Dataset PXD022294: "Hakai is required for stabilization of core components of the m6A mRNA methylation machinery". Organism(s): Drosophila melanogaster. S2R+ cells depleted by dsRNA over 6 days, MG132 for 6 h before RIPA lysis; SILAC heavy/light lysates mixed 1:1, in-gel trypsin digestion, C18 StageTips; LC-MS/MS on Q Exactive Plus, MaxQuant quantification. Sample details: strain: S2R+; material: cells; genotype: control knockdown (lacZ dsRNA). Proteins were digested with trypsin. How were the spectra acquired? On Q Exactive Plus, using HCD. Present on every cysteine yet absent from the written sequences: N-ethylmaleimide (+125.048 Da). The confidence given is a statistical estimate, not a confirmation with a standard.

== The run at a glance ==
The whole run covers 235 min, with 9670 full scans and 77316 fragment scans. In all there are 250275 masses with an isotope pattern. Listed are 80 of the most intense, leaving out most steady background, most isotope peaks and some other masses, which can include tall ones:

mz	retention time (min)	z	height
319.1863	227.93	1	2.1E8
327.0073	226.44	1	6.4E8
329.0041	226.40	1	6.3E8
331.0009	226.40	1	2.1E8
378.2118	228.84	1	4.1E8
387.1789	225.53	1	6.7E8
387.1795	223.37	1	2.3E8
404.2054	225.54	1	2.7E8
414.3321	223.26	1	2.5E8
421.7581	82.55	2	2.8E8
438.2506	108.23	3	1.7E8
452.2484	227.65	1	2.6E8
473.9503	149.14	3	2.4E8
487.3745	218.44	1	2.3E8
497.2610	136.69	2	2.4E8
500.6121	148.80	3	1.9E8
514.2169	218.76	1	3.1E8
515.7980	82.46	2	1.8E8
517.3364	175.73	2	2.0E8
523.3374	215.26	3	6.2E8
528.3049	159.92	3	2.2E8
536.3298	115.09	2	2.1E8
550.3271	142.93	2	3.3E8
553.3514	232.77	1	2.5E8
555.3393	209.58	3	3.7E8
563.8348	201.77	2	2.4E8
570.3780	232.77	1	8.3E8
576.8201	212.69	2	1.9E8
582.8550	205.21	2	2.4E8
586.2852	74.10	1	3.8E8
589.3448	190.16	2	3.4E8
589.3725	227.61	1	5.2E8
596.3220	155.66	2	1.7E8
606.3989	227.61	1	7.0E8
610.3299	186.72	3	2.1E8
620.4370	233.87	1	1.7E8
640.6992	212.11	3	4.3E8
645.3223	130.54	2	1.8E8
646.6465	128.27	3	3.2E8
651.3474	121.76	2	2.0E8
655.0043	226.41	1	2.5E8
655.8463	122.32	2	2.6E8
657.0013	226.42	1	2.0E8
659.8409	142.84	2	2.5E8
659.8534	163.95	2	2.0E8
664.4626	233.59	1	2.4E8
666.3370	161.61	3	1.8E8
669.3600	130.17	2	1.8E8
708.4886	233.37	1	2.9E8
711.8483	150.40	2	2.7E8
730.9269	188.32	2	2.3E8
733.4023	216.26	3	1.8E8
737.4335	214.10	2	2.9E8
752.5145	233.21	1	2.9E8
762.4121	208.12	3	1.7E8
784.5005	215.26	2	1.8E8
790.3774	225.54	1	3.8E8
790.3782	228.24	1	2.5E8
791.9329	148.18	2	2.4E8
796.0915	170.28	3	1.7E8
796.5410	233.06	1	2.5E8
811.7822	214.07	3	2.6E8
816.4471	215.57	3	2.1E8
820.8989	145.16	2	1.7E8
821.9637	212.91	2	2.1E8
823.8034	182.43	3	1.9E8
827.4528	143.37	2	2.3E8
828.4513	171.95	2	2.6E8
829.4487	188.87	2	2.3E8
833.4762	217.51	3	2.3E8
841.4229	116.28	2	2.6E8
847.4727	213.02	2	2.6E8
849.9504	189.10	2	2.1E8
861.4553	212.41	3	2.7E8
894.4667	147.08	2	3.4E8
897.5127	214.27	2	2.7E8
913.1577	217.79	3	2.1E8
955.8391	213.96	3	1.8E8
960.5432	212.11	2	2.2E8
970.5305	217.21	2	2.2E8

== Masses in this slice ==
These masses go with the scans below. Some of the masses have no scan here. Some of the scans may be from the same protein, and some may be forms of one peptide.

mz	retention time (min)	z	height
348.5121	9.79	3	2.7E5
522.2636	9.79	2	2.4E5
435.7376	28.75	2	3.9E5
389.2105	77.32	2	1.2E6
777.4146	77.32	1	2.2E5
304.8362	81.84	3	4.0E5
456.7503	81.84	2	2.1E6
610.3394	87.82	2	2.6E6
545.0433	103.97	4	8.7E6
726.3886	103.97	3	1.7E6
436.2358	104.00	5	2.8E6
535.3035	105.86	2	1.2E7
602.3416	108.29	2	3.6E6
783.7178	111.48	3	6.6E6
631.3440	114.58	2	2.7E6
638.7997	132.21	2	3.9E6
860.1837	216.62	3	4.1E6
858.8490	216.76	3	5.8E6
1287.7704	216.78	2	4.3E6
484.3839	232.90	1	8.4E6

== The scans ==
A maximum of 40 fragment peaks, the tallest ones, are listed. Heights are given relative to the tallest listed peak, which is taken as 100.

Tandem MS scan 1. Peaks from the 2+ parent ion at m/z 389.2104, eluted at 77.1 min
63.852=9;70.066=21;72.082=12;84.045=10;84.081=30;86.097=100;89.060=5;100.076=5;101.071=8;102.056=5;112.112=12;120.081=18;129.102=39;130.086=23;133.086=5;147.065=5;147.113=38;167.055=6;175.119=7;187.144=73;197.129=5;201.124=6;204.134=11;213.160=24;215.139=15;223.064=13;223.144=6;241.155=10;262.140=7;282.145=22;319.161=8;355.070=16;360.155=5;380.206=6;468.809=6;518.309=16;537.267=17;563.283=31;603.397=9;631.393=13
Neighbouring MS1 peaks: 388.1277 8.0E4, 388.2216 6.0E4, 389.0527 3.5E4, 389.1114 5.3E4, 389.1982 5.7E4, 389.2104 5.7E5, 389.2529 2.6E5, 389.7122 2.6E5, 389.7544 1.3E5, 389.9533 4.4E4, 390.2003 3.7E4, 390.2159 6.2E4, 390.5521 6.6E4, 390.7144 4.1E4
Likeliest peptide: TLPFDGK (prob. 90%)
Source protein: Lethal(2) giant larvae protein (l(2)gl, P08111)
Interpreted peaks:
63.852=9 = ?;70.066=21 = immonium P;72.082=12 = ?;84.045=10 = ?;84.081=30 = immonium K-NH3;86.097=100 = immonium L/I;89.060=5 = ?;100.076=5 = ?;101.071=8 = ?;102.056=5 = ?;112.112=12 = ?;120.081=18 = immonium F;129.102=39 = y1-H2O;130.086=23 = y1-NH3;133.086=5 = ?;147.065=5 = ?;147.113=38 = y1;167.055=6 = ?;175.119=7 = ?;187.144=73 = a2;197.129=5 = b2-H2O;201.124=6 = ?;204.134=11 = y2;213.160=24 = ?;215.139=15 = b2;223.064=13 = ?;223.144=6 = ?;241.155=10 = ?;262.140=7 = ?;282.145=22 = y5(2+);319.161=8 = y3;355.070=16 = ?;360.155=5 = int PFD;380.206=6 = precursor-H2O(2+);468.809=6 = ?;518.309=16 = ?;537.267=17 = ?;563.283=31 = y5;603.397=9 = ?;631.393=13 = ?

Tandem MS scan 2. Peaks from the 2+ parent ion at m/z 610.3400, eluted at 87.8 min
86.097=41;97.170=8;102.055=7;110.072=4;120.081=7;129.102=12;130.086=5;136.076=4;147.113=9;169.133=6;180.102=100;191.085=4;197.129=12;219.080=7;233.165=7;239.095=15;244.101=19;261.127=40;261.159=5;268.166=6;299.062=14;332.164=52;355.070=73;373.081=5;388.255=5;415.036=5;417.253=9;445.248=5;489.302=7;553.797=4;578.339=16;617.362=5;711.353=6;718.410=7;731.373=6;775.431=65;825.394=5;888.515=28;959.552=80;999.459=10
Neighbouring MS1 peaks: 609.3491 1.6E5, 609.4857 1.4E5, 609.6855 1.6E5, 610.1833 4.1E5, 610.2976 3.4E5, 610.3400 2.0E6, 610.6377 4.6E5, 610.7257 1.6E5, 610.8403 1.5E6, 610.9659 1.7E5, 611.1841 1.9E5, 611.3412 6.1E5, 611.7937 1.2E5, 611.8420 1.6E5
Likeliest peptide: LM(+15.99)AIGTQTGALK (prob. 99%)
Source protein: Lethal(2) giant larvae protein (l(2)gl, P08111)
Interpreted peaks:
86.097=41 = immonium L/I;97.170=8 = ?;102.055=7 = ?;110.072=4 = ?;120.081=7 = ?;129.102=12 = y1-H2O;130.086=5 = y1-NH3;136.076=4 = ?;147.113=9 = y1;169.133=6 = ?;180.102=100 = ?;191.085=4 = int M(+15.99)A-CO;197.129=12 = b2-CH4SO;219.080=7 = int M(+15.99)A;233.165=7 = ?;239.095=15 = ?;244.101=19 = ?;261.127=40 = b2;261.159=5 = ?;268.166=6 = b3-CH4SO;299.062=14 = ?;332.164=52 = b3;355.070=73 = ?;373.081=5 = ?;388.255=5 = y4;415.036=5 = ?;417.253=9 = a4;445.248=5 = b4;489.302=7 = y5;553.797=4 = y11(2+);578.339=16 = precursor-CH4SO(2+);617.362=5 = y6;711.353=6 = ?;718.410=7 = y7;731.373=6 = b7;775.431=65 = y8;825.394=5 = ?;888.515=28 = y9;959.552=80 = y10;999.459=10 = ?

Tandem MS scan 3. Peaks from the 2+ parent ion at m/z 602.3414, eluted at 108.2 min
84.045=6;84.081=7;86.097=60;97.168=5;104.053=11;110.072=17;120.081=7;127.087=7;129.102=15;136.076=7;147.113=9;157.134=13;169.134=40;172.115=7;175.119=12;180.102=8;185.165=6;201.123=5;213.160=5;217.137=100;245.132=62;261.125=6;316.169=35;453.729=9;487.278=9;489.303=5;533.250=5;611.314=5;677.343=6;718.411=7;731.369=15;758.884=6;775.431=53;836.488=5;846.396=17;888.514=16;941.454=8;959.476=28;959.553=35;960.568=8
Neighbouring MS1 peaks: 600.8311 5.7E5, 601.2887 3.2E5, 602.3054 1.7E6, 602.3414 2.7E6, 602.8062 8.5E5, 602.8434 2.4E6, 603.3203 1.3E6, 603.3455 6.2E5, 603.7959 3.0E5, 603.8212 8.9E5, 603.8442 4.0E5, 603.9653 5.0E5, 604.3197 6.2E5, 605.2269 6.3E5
Against scan 2, this peptide measures about 16.00 Da lighter. Recurring here: that scan's y1, y5, y7, y8, y9 and y10. Moved by the same mass: that scan's b2 to 245.132, b3 to 316.169.
Likeliest peptide: LMAIGTQTGALK (prob. 99%)
Source protein: Lethal(2) giant larvae protein (l(2)gl, P08111)
Interpreted peaks:
84.045=6 = immonium Q-NH3;84.081=7 = immonium K-NH3;86.097=60 = immonium L/I;97.168=5 = ?;104.053=11 = immonium M;110.072=17 = ?;120.081=7 = ?;127.087=7 = ?;129.102=15 = y1-H2O;136.076=7 = ?;147.113=9 = y1;157.134=13 = ?;169.134=40 = ?;172.115=7 = ?;175.119=12 = ?;180.102=8 = ?;185.165=6 = ?;201.123=5 = ?;213.160=5 = ?;217.137=100 = a2;245.132=62 = b2;261.125=6 = ?;316.169=35 = b3;453.729=9 = ?;487.278=9 = ?;489.303=5 = y5;533.250=5 = ?;611.314=5 = ?;677.343=6 = ?;718.411=7 = y7;731.369=15 = ?;758.884=6 = ?;775.431=53 = y8;836.488=5 = ?;846.396=17 = ?;888.514=16 = y9;941.454=8 = ?;959.476=28 = ?;959.553=35 = y10;960.568=8 = ?

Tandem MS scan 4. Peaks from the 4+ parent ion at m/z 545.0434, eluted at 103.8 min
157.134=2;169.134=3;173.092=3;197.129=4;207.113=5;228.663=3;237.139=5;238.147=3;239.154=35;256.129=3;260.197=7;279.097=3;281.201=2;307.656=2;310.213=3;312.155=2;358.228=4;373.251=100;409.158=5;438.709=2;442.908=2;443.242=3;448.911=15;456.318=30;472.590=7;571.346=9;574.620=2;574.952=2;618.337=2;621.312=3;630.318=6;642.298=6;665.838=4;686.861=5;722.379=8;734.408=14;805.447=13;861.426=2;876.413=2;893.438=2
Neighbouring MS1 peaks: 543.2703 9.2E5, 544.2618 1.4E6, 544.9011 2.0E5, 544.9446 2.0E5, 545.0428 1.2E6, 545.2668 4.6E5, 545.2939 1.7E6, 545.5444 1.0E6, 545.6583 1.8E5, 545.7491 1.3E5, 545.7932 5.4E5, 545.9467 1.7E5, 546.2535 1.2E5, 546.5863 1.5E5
Likeliest peptide: TAQHGFPHKPSALAYDPVLK (prob. 90%)
Source protein: Lethal(2) giant larvae protein (l(2)gl, P08111)
Interpreted peaks:
157.134=2 = ?;169.134=3 = ?;173.092=3 = b2;197.129=4 = ?;207.113=5 = ?;228.663=3 = y4(2+);237.139=5 = ?;238.147=3 = ?;239.154=35 = ?;256.129=3 = int PSA;260.197=7 = y2;279.097=3 = ?;281.201=2 = ?;307.656=2 = ?;310.213=3 = int PVL;312.155=2 = int DPV;358.228=4 = ?;373.251=100 = ?;409.158=5 = ?;438.709=2 = b8(2+);442.908=2 = ?;443.242=3 = ?;448.911=15 = ?;456.318=30 = y4;472.590=7 = ?;571.346=9 = y5;574.620=2 = b16(3+);574.952=2 = b16(3+)+i;618.337=2 = int PHKPSA;621.312=3 = b12-H2O(2+);630.318=6 = b12(2+);642.298=6 = b6;665.838=4 = ?;686.861=5 = b13(2+);722.379=8 = b14(2+);734.408=14 = y6;805.447=13 = y7;861.426=2 = b16(2+);876.413=2 = b8;893.438=2 = ?

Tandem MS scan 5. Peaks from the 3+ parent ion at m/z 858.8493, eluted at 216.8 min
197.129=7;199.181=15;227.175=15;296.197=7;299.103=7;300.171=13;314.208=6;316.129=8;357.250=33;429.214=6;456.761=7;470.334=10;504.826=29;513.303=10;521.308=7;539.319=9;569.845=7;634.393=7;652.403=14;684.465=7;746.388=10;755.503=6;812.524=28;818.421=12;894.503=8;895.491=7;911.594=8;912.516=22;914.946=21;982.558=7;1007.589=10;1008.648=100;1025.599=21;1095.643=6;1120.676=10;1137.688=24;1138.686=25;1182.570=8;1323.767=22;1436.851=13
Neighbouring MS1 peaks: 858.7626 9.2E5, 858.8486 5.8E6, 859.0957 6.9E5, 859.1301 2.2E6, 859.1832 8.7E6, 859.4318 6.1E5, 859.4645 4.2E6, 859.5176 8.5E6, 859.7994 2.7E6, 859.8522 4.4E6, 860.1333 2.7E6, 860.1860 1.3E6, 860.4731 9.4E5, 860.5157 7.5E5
Likeliest peptide: ILSLTAANQLILWEPVGATLLPIK (prob. 99%)
Source protein: Lethal(2) giant larvae protein (l(2)gl, P08111)
Interpreted peaks:
197.129=7 = int PV;199.181=15 = a2;227.175=15 = b2;296.197=7 = b3-H2O;299.103=7 = ?;300.171=13 = int LW;314.208=6 = b3;316.129=8 = int WE;357.250=33 = y3;429.214=6 = int LWE;456.761=7 = ?;470.334=10 = y4;504.826=29 = y10(2+);513.303=10 = ?;521.308=7 = ?;539.319=9 = int PVGATL;569.845=7 = ?;634.393=7 = ?;652.403=14 = b7-H2O;684.465=7 = y6;746.388=10 = ?;755.503=6 = y7;812.524=28 = y8;818.421=12 = ?;894.503=8 = b9-H2O;895.491=7 = b9-NH3;911.594=8 = y9;912.516=22 = b9;914.946=21 = ?;982.558=7 = ?;1007.589=10 = b10-H2O;1008.648=100 = y10;1025.599=21 = b10;1095.643=6 = ?;1120.676=10 = b11-H2O;1137.688=24 = y11;1138.686=25 = b11;1182.570=8 = ?;1323.767=22 = y12;1436.851=13 = y13

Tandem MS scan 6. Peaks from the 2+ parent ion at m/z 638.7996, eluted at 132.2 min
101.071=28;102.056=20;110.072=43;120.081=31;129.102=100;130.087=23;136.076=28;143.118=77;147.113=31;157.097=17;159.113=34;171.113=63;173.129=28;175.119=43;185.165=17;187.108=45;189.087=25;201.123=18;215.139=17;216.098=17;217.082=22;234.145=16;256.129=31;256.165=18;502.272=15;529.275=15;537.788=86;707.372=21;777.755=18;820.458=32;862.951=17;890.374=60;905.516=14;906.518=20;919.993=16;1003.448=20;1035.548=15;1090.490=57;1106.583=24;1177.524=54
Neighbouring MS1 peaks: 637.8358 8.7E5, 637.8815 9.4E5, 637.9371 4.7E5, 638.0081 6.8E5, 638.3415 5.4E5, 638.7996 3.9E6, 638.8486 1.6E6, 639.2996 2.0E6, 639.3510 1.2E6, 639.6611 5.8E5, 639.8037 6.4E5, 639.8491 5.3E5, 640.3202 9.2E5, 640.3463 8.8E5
Likeliest peptide: VSSLCCSLSK (prob. 99%)
Source protein: Lethal(2) giant larvae protein (l(2)gl, P08111)
Interpreted peaks:
101.071=28 = ?;102.056=20 = ?;110.072=43 = ?;120.081=31 = ?;129.102=100 = y1-H2O;130.087=23 = y1-NH3;136.076=28 = ?;143.118=77 = ?;147.113=31 = y1;157.097=17 = ?;159.113=34 = a2;171.113=63 = ?;173.129=28 = ?;175.119=43 = ?;185.165=17 = ?;187.108=45 = b2;189.087=25 = ?;201.123=18 = ?;215.139=17 = ?;216.098=17 = ?;217.082=22 = ?;234.145=16 = y2;256.129=31 = b3-H2O;256.165=18 = ?;502.272=15 = ?;529.275=15 = ?;537.788=86 = ?;707.372=21 = ?;777.755=18 = ?;820.458=32 = ?;862.951=17 = ?;890.374=60 = y6;905.516=14 = ?;906.518=20 = ?;919.993=16 = ?;1003.448=20 = ?;1035.548=15 = ?;1090.490=57 = y8;1106.583=24 = ?;1177.524=54 = y9
Likely co-fragmented peptide: AVASQLDANFLK/2 at m/z 638.85, with b2 171.113, y6 707.372, y7 820.458, y9 1035.548, y10 1106.583

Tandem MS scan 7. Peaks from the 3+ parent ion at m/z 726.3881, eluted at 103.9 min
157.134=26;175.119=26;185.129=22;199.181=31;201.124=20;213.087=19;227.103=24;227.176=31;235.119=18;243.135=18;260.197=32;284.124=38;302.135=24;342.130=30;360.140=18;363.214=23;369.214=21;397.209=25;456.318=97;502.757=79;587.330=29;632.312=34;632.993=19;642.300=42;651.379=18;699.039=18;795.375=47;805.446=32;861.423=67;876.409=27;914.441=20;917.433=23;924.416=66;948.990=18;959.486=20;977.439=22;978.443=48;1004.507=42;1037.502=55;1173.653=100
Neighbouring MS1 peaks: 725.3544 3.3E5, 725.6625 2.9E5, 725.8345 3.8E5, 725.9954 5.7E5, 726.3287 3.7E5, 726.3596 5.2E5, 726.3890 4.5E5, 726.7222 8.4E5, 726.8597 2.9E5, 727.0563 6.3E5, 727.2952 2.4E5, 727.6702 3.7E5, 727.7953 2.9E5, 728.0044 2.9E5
The same neutral mass as scan 4, in a different charge state and at about the same time. The peaks in common include that scan's b6, b8, b16(2+), y2, y4 and y7.
Likeliest peptide: TAQHGFPHKPSALAYDPVLK (prob. 90%)
Source protein: Lethal(2) giant larvae protein (l(2)gl, P08111)
Interpreted peaks:
157.134=26 = int AL-CO;175.119=26 = ?;185.129=22 = int AL;199.181=31 = ?;201.124=20 = ?;213.087=19 = int DP;227.103=24 = ?;227.176=31 = ?;235.119=18 = int PH;243.135=18 = ?;260.197=32 = y2;284.124=38 = b3-NH3;302.135=24 = ?;342.130=30 = ?;360.140=18 = ?;363.214=23 = int PHK;369.214=21 = int PSAL;397.209=25 = ?;456.318=97 = y4;502.757=79 = b9(2+);587.330=29 = y11(2+);632.312=34 = ?;632.993=19 = ?;642.300=42 = b6;651.379=18 = y12(2+);699.039=18 = ?;795.375=47 = ?;805.446=32 = y7;861.423=67 = b16(2+);876.409=27 = b8;914.441=20 = ?;917.433=23 = ?;924.416=66 = ?;948.990=18 = ?;959.486=20 = b18(2+);977.439=22 = ?;978.443=48 = ?;1004.507=42 = b9;1037.502=55 = ?;1173.653=100 = y11
Likely co-fragmented peptide: VDSILEYSQNQR/2 at m/z 726.36, with y1 175.119, b3 302.135, y5 632.312, y6 795.375, y7 924.416, y8 1037.502

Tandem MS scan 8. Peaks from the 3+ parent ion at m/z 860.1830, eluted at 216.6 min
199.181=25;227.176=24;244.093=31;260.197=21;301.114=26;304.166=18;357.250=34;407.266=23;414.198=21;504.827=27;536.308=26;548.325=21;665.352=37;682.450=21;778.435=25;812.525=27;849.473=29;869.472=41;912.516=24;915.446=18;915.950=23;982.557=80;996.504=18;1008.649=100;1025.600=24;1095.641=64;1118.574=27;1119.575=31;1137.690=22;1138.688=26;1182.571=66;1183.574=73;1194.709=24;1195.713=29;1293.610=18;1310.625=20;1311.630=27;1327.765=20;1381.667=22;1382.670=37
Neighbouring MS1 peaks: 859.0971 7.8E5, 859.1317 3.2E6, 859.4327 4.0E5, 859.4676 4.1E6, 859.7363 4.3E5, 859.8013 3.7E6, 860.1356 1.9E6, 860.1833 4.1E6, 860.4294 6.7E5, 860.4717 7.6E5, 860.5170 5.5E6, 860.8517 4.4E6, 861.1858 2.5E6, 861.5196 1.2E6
Likeliest peptide: ILSLTAANQLILW(+3.99)EPVGATLLPIK (prob. 40%)
Source protein: Lethal(2) giant larvae protein (l(2)gl, P08111), if the peptide is right
Interpreted peaks:
199.181=25 = a2;227.176=24 = b2;244.093=31 = ?;260.197=21 = y2;301.114=26 = ?;304.166=18 = ?;357.250=34 = y3;407.266=23 = ?;414.198=21 = ?;504.827=27 = y10(2+);536.308=26 = ?;548.325=21 = ?;665.352=37 = ?;682.450=21 = ?;778.435=25 = ?;812.525=27 = y8;849.473=29 = ?;869.472=41 = ?;912.516=24 = b9;915.446=18 = ?;915.950=23 = ?;982.557=80 = ?;996.504=18 = ?;1008.649=100 = y10;1025.600=24 = b10;1095.641=64 = ?;1118.574=27 = ?;1119.575=31 = ?;1137.690=22 = y11;1138.688=26 = b11;1182.571=66 = ?;1183.574=73 = ?;1194.709=24 = ?;1195.713=29 = ?;1293.610=18 = ?;1310.625=20 = ?;1311.630=27 = ?;1327.765=20 = y12;1381.667=22 = ?;1382.670=37 = ?

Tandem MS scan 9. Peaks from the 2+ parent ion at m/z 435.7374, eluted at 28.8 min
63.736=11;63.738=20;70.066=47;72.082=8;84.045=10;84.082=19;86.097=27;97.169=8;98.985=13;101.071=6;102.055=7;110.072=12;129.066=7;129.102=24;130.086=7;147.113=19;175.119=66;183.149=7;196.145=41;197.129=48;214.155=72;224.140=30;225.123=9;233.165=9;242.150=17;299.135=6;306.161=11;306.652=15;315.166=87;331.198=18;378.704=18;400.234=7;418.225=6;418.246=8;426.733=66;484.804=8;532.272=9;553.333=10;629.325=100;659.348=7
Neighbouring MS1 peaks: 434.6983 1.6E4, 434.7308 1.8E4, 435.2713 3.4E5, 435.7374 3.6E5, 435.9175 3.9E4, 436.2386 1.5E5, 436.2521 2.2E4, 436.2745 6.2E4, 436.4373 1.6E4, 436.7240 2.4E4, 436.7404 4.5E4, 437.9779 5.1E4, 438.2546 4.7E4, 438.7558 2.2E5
Likeliest peptide: QLPNSPSK (prob. 99%)
Source protein: Lethal(2) giant larvae protein (l(2)gl, P08111)
Interpreted peaks:
63.736=11 = ?;63.738=20 = ?;70.066=47 = immonium P;72.082=8 = ?;84.045=10 = immonium Q-NH3;84.082=19 = immonium K-NH3;86.097=27 = immonium L/I;97.169=8 = ?;98.985=13 = ?;101.071=6 = a1;102.055=7 = ?;110.072=12 = ?;129.066=7 = ?;129.102=24 = y1-H2O;130.086=7 = y1-NH3;147.113=19 = y1;175.119=66 = ?;183.149=7 = ?;196.145=41 = ?;197.129=48 = ?;214.155=72 = a2;224.140=30 = b2-H2O;225.123=9 = b2-NH3;233.165=9 = ?;242.150=17 = b2;299.135=6 = int PNS;306.161=11 = y6-H2O(2+);306.652=15 = y6-NH3(2+);315.166=87 = y6(2+);331.198=18 = y3;378.704=18 = ?;400.234=7 = ?;418.225=6 = y4;418.246=8 = ?;426.733=66 = precursor-H2O(2+);484.804=8 = ?;532.272=9 = y5;553.333=10 = ?;629.325=100 = y6;659.348=7 = ?

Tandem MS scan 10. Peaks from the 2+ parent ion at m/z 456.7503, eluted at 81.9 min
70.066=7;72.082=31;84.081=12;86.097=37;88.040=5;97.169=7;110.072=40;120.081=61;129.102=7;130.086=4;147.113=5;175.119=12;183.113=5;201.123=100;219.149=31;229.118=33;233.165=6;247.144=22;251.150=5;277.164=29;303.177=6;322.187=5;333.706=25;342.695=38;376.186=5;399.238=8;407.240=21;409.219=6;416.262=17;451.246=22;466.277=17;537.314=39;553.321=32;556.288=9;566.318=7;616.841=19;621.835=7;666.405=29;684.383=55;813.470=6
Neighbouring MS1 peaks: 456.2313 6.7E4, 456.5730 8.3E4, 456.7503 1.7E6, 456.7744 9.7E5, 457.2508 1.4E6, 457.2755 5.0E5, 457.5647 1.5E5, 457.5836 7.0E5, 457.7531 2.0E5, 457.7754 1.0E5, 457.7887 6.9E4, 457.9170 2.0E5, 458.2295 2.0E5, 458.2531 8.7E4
Likeliest peptide: DLFAYRK (prob. 99%)
Source protein: Lethal(2) giant larvae protein (l(2)gl, P08111)
Interpreted peaks:
70.066=7 = ?;72.082=31 = ?;84.081=12 = immonium K-NH3;86.097=37 = immonium L/I;88.040=5 = a1;97.169=7 = ?;110.072=40 = ?;120.081=61 = immonium F;129.102=7 = y1-H2O;130.086=4 = y1-NH3;147.113=5 = y1;175.119=12 = ?;183.113=5 = ?;201.123=100 = a2;219.149=31 = ?;229.118=33 = b2;233.165=6 = ?;247.144=22 = ?;251.150=5 = ?;277.164=29 = ?;303.177=6 = ?;322.187=5 = ?;333.706=25 = ?;342.695=38 = y5(2+);376.186=5 = b3;399.238=8 = y6(2+);407.240=21 = ?;409.219=6 = ?;416.262=17 = ?;451.246=22 = ?;466.277=17 = y3;537.314=39 = y4;553.321=32 = ?;556.288=9 = ?;566.318=7 = ?;616.841=19 = ?;621.835=7 = ?;666.405=29 = ?;684.383=55 = y5;813.470=6 = ?
Likely co-fragmented peptide: VFLHIQR/2 at m/z 456.77, with y1 175.119, b2 247.144, y2 303.177, y3 416.262, y4 553.321, y5 666.405, y6 813.470

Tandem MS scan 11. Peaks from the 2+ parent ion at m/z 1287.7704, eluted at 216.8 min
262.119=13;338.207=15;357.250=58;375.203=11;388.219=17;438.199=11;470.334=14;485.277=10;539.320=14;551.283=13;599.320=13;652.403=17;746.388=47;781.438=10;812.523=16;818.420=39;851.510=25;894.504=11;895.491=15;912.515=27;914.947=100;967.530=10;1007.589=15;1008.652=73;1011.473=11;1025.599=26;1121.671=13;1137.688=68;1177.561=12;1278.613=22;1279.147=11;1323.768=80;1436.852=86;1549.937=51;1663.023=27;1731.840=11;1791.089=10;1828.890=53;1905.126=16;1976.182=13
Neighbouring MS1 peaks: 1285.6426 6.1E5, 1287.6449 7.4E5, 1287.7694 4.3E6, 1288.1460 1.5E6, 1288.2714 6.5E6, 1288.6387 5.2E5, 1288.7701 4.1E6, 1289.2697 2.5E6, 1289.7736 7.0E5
Same neutral mass as scan 5, at another charge and at about the same time. Recurring here: that scan's b10, y3, y4, y8, y10, y11, y12 and y13.
Likeliest peptide: ILSLTAANQLILWEPVGATLLPIK (prob. 99%)
Source protein: Lethal(2) giant larvae protein (l(2)gl, P08111)
Interpreted peaks:
262.119=13 = ?;338.207=15 = ?;357.250=58 = y3;375.203=11 = ?;388.219=17 = ?;438.199=11 = ?;470.334=14 = y4;485.277=10 = ?;539.320=14 = int PVGATL;551.283=13 = ?;599.320=13 = ?;652.403=17 = b7-H2O;746.388=47 = ?;781.438=10 = ?;812.523=16 = y8;818.420=39 = ?;851.510=25 = ?;894.504=11 = b9-H2O;895.491=15 = b9-NH3;912.515=27 = b9;914.947=100 = ?;967.530=10 = ?;1007.589=15 = b10-H2O;1008.652=73 = y10;1011.473=11 = ?;1025.599=26 = b10;1121.671=13 = ?;1137.688=68 = y11;1177.561=12 = ?;1278.613=22 = ?;1279.147=11 = ?;1323.768=80 = y12;1436.852=86 = y13;1549.937=51 = y14;1663.023=27 = y15;1731.840=11 = ?;1791.089=10 = y16;1828.890=53 = ?;1905.126=16 = y17;1976.182=13 = ?

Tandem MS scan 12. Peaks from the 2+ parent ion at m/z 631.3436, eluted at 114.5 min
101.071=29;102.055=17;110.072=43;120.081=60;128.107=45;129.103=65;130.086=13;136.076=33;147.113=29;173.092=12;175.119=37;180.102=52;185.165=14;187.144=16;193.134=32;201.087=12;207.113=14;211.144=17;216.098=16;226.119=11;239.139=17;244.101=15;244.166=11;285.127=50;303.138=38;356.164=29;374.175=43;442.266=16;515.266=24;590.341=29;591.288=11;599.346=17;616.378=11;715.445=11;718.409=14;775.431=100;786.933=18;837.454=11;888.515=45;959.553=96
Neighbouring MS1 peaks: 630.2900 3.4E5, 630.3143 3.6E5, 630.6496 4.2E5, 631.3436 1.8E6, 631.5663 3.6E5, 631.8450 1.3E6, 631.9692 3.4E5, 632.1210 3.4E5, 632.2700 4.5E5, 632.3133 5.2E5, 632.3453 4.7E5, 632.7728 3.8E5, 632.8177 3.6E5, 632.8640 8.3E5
Likeliest peptide: (+42.01)-LM(+15.99)AIGTQTGALK (prob. 35%)
Source protein: Lethal(2) giant larvae protein (l(2)gl, P08111), if the peptide is right
Interpreted peaks:
101.071=29 = immonium Q;102.055=17 = ?;110.072=43 = ?;120.081=60 = ?;128.107=45 = a1;129.103=65 = y1-H2O;130.086=13 = y1-NH3;136.076=33 = ?;147.113=29 = y1;173.092=12 = ?;175.119=37 = ?;180.102=52 = ?;185.165=14 = ?;187.144=16 = ?;193.134=32 = ?;201.087=12 = ?;207.113=14 = ?;211.144=17 = ?;216.098=16 = ?;226.119=11 = ?;239.139=17 = b2-CH4SO;244.101=15 = ?;244.166=11 = ?;285.127=50 = b2-H2O;303.138=38 = b2;356.164=29 = b3-H2O;374.175=43 = b3;442.266=16 = ?;515.266=24 = ?;590.341=29 = ?;591.288=11 = ?;599.346=17 = y6-H2O;616.378=11 = ?;715.445=11 = ?;718.409=14 = y7;775.431=100 = y8;786.933=18 = ?;837.454=11 = ?;888.515=45 = y9;959.553=96 = y10

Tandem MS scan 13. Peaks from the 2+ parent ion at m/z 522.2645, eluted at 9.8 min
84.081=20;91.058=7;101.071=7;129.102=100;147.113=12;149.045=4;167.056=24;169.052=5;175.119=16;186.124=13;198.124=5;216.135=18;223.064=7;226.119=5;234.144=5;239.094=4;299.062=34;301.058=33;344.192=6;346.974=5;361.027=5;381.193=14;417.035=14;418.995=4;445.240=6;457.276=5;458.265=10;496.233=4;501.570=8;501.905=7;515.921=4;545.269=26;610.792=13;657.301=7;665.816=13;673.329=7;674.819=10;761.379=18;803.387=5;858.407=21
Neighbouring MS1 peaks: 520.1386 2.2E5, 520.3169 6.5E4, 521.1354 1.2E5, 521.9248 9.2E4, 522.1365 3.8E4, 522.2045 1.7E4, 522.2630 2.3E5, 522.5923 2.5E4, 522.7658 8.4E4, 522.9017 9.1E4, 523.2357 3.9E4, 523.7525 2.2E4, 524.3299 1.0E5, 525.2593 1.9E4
Likeliest peptide: GKGQQPSADR (prob. 90%)
Source protein: Lethal(2) giant larvae protein (l(2)gl, P08111)
Interpreted peaks:
84.081=20 = immonium K-NH3;91.058=7 = ?;101.071=7 = immonium Q;129.102=100 = ?;147.113=12 = ?;149.045=4 = ?;167.056=24 = ?;169.052=5 = ?;175.119=16 = y1;186.124=13 = b2;198.124=5 = ?;216.135=18 = ?;223.064=7 = ?;226.119=5 = b3-NH3;234.144=5 = ?;239.094=4 = ?;299.062=34 = ?;301.058=33 = ?;344.192=6 = ?;346.974=5 = ?;361.027=5 = ?;381.193=14 = ?;417.035=14 = ?;418.995=4 = ?;445.240=6 = ?;457.276=5 = ?;458.265=10 = ?;496.233=4 = ?;501.570=8 = ?;501.905=7 = ?;515.921=4 = ?;545.269=26 = y5;610.792=13 = ?;657.301=7 = ?;665.816=13 = ?;673.329=7 = y6;674.819=10 = ?;761.379=18 = ?;803.387=5 = ?;858.407=21 = y8

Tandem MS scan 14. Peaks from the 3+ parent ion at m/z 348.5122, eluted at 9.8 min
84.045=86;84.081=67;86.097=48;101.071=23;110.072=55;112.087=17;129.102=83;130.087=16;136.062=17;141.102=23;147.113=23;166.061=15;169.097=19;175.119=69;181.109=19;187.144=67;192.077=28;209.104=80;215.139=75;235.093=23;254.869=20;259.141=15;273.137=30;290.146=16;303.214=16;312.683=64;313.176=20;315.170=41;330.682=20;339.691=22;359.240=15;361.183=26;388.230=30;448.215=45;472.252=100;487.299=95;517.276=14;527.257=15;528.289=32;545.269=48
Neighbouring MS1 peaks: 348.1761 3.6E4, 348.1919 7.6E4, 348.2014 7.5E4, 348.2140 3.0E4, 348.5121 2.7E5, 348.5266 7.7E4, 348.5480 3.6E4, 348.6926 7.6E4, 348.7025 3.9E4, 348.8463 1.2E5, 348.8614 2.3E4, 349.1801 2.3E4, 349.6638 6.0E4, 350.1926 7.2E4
Likeliest peptide: GKGQQPSADR (prob. 99%)
Source protein: Lethal(2) giant larvae protein (l(2)gl, P08111)
Interpreted peaks:
84.045=86 = immonium Q-NH3;84.081=67 = immonium K-NH3;86.097=48 = ?;101.071=23 = immonium Q;110.072=55 = ?;112.087=17 = immonium R-NH3;129.102=83 = ?;130.087=16 = ?;136.062=17 = ?;141.102=23 = ?;147.113=23 = ?;166.061=15 = ?;169.097=19 = b2-NH3;175.119=69 = y1;181.109=19 = ?;187.144=67 = ?;192.077=28 = ?;209.104=80 = ?;215.139=75 = ?;235.093=23 = ?;254.869=20 = ?;259.141=15 = ?;273.137=30 = y5(2+);290.146=16 = y2;303.214=16 = ?;312.683=64 = ?;313.176=20 = ?;315.170=41 = ?;330.682=20 = ?;339.691=22 = ?;359.240=15 = ?;361.183=26 = y3;388.230=30 = ?;448.215=45 = y4;472.252=100 = ?;487.299=95 = ?;517.276=14 = ?;527.257=15 = y5-H2O;528.289=32 = ?;545.269=48 = y5

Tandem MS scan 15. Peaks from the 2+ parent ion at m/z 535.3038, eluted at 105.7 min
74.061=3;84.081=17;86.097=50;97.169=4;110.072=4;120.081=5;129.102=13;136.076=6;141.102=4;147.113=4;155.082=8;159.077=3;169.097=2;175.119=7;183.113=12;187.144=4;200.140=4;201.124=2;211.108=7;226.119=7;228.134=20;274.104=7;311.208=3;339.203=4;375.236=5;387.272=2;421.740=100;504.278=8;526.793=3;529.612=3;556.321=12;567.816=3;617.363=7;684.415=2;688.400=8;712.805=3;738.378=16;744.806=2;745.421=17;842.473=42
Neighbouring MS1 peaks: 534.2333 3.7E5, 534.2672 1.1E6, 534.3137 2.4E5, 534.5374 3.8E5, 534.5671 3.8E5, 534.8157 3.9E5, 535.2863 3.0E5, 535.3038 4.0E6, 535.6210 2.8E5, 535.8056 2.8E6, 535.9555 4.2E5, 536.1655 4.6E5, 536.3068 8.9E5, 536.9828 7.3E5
Likeliest peptide: LNPGAIESIR (prob. 99%)
Source protein: Lethal(2) giant larvae protein (l(2)gl, P08111)
Interpreted peaks:
74.061=3 = ?;84.081=17 = ?;86.097=50 = immonium L/I;97.169=4 = ?;110.072=4 = ?;120.081=5 = ?;129.102=13 = ?;136.076=6 = ?;141.102=4 = ?;147.113=4 = ?;155.082=8 = int PG;159.077=3 = ?;169.097=2 = ?;175.119=7 = y1;183.113=12 = int SI-H2O;187.144=4 = ?;200.140=4 = a2;201.124=2 = int SI;211.108=7 = b2-NH3;226.119=7 = int PGA;228.134=20 = b2;274.104=7 = ?;311.208=3 = ?;339.203=4 = int PGAI;375.236=5 = y3;387.272=2 = ?;421.740=100 = y8(2+);504.278=8 = y4;526.793=3 = precursor-NH3(2+);529.612=3 = ?;556.321=12 = ?;567.816=3 = ?;617.363=7 = y5;684.415=2 = ?;688.400=8 = y6;712.805=3 = ?;738.378=16 = ?;744.806=2 = ?;745.421=17 = y7;842.473=42 = y8

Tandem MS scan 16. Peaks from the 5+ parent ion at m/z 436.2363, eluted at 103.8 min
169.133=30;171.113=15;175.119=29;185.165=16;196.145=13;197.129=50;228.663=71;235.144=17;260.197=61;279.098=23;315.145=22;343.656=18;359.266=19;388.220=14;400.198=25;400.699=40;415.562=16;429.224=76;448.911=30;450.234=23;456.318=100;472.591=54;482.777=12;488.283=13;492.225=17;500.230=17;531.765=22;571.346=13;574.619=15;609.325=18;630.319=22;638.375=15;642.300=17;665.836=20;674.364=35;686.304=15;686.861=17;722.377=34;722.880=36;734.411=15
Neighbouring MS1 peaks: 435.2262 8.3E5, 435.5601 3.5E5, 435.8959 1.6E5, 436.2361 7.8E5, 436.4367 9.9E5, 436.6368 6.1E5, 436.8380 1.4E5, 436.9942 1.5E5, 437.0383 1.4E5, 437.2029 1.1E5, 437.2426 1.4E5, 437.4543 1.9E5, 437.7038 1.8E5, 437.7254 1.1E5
Same neutral mass as scan 4, at another charge and at about the same time. Recurring here: scan 4's b13(2+), b14(2+), b16(3+), y2, y4, y4(2+), y5 and y6.
Likeliest peptide: TAQHGFPHKPSALAYDPVLK (prob. 90%)
Source protein: Lethal(2) giant larvae protein (l(2)gl, P08111)
Interpreted peaks:
169.133=30 = ?;171.113=15 = ?;175.119=29 = ?;185.165=16 = ?;196.145=13 = ?;197.129=50 = ?;228.663=71 = y4(2+);235.144=17 = ?;260.197=61 = y2;279.098=23 = ?;315.145=22 = ?;343.656=18 = ?;359.266=19 = y3;388.220=14 = ?;400.198=25 = ?;400.699=40 = ?;415.562=16 = ?;429.224=76 = ?;448.911=30 = ?;450.234=23 = ?;456.318=100 = y4;472.591=54 = ?;482.777=12 = ?;488.283=13 = ?;492.225=17 = ?;500.230=17 = ?;531.765=22 = ?;571.346=13 = y5;574.619=15 = b16(3+);609.325=18 = ?;630.319=22 = b12(2+);638.375=15 = ?;642.300=17 = b6;665.836=20 = ?;674.364=35 = ?;686.304=15 = ?;686.861=17 = b13(2+);722.377=34 = b14(2+);722.880=36 = b14(2+)+i;734.411=15 = y6

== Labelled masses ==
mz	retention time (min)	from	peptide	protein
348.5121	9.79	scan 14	GKGQQPSADR	l(2)gl
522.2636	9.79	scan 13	GKGQQPSADR	l(2)gl
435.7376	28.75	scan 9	QLPNSPSK	l(2)gl
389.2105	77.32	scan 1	TLPFDGK	l(2)gl
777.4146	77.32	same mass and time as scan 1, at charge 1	TLPFDGK	l(2)gl
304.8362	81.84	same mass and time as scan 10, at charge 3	DLFAYRK	l(2)gl
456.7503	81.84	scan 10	DLFAYRK	l(2)gl
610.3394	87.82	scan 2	LM(+15.99)AIGTQTGALK	l(2)gl
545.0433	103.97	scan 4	TAQHGFPHKPSALAYDPVLK	l(2)gl
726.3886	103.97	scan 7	TAQHGFPHKPSALAYDPVLK	l(2)gl
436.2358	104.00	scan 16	TAQHGFPHKPSALAYDPVLK	l(2)gl
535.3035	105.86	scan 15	LNPGAIESIR	l(2)gl
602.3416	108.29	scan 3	LMAIGTQTGALK	l(2)gl
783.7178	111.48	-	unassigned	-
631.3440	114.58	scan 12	(+42.01)-LM(+15.99)AIGTQTGALK (only a guess)	l(2)gl, if the peptide is right
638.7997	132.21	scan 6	VSSLCCSLSK	l(2)gl
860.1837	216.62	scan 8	ILSLTAANQLILW(+3.99)EPVGATLLPIK (only a guess)	l(2)gl, if the peptide is right
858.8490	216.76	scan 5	ILSLTAANQLILWEPVGATLLPIK	l(2)gl
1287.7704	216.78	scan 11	ILSLTAANQLILWEPVGATLLPIK	l(2)gl
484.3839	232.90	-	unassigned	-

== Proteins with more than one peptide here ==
- Scans 1, 2, 3, 4, 5, 6, 7, 9, 10, 11, 13, 14, 15 and 16: 9 peptides of Lethal(2) giant larvae protein (l(2)gl, P08111). These scans cover residues 7-16, 22-60, 97-127, 131-140 and 182-199 of its 1161 residues. Scans 8 and 12 may belong here too.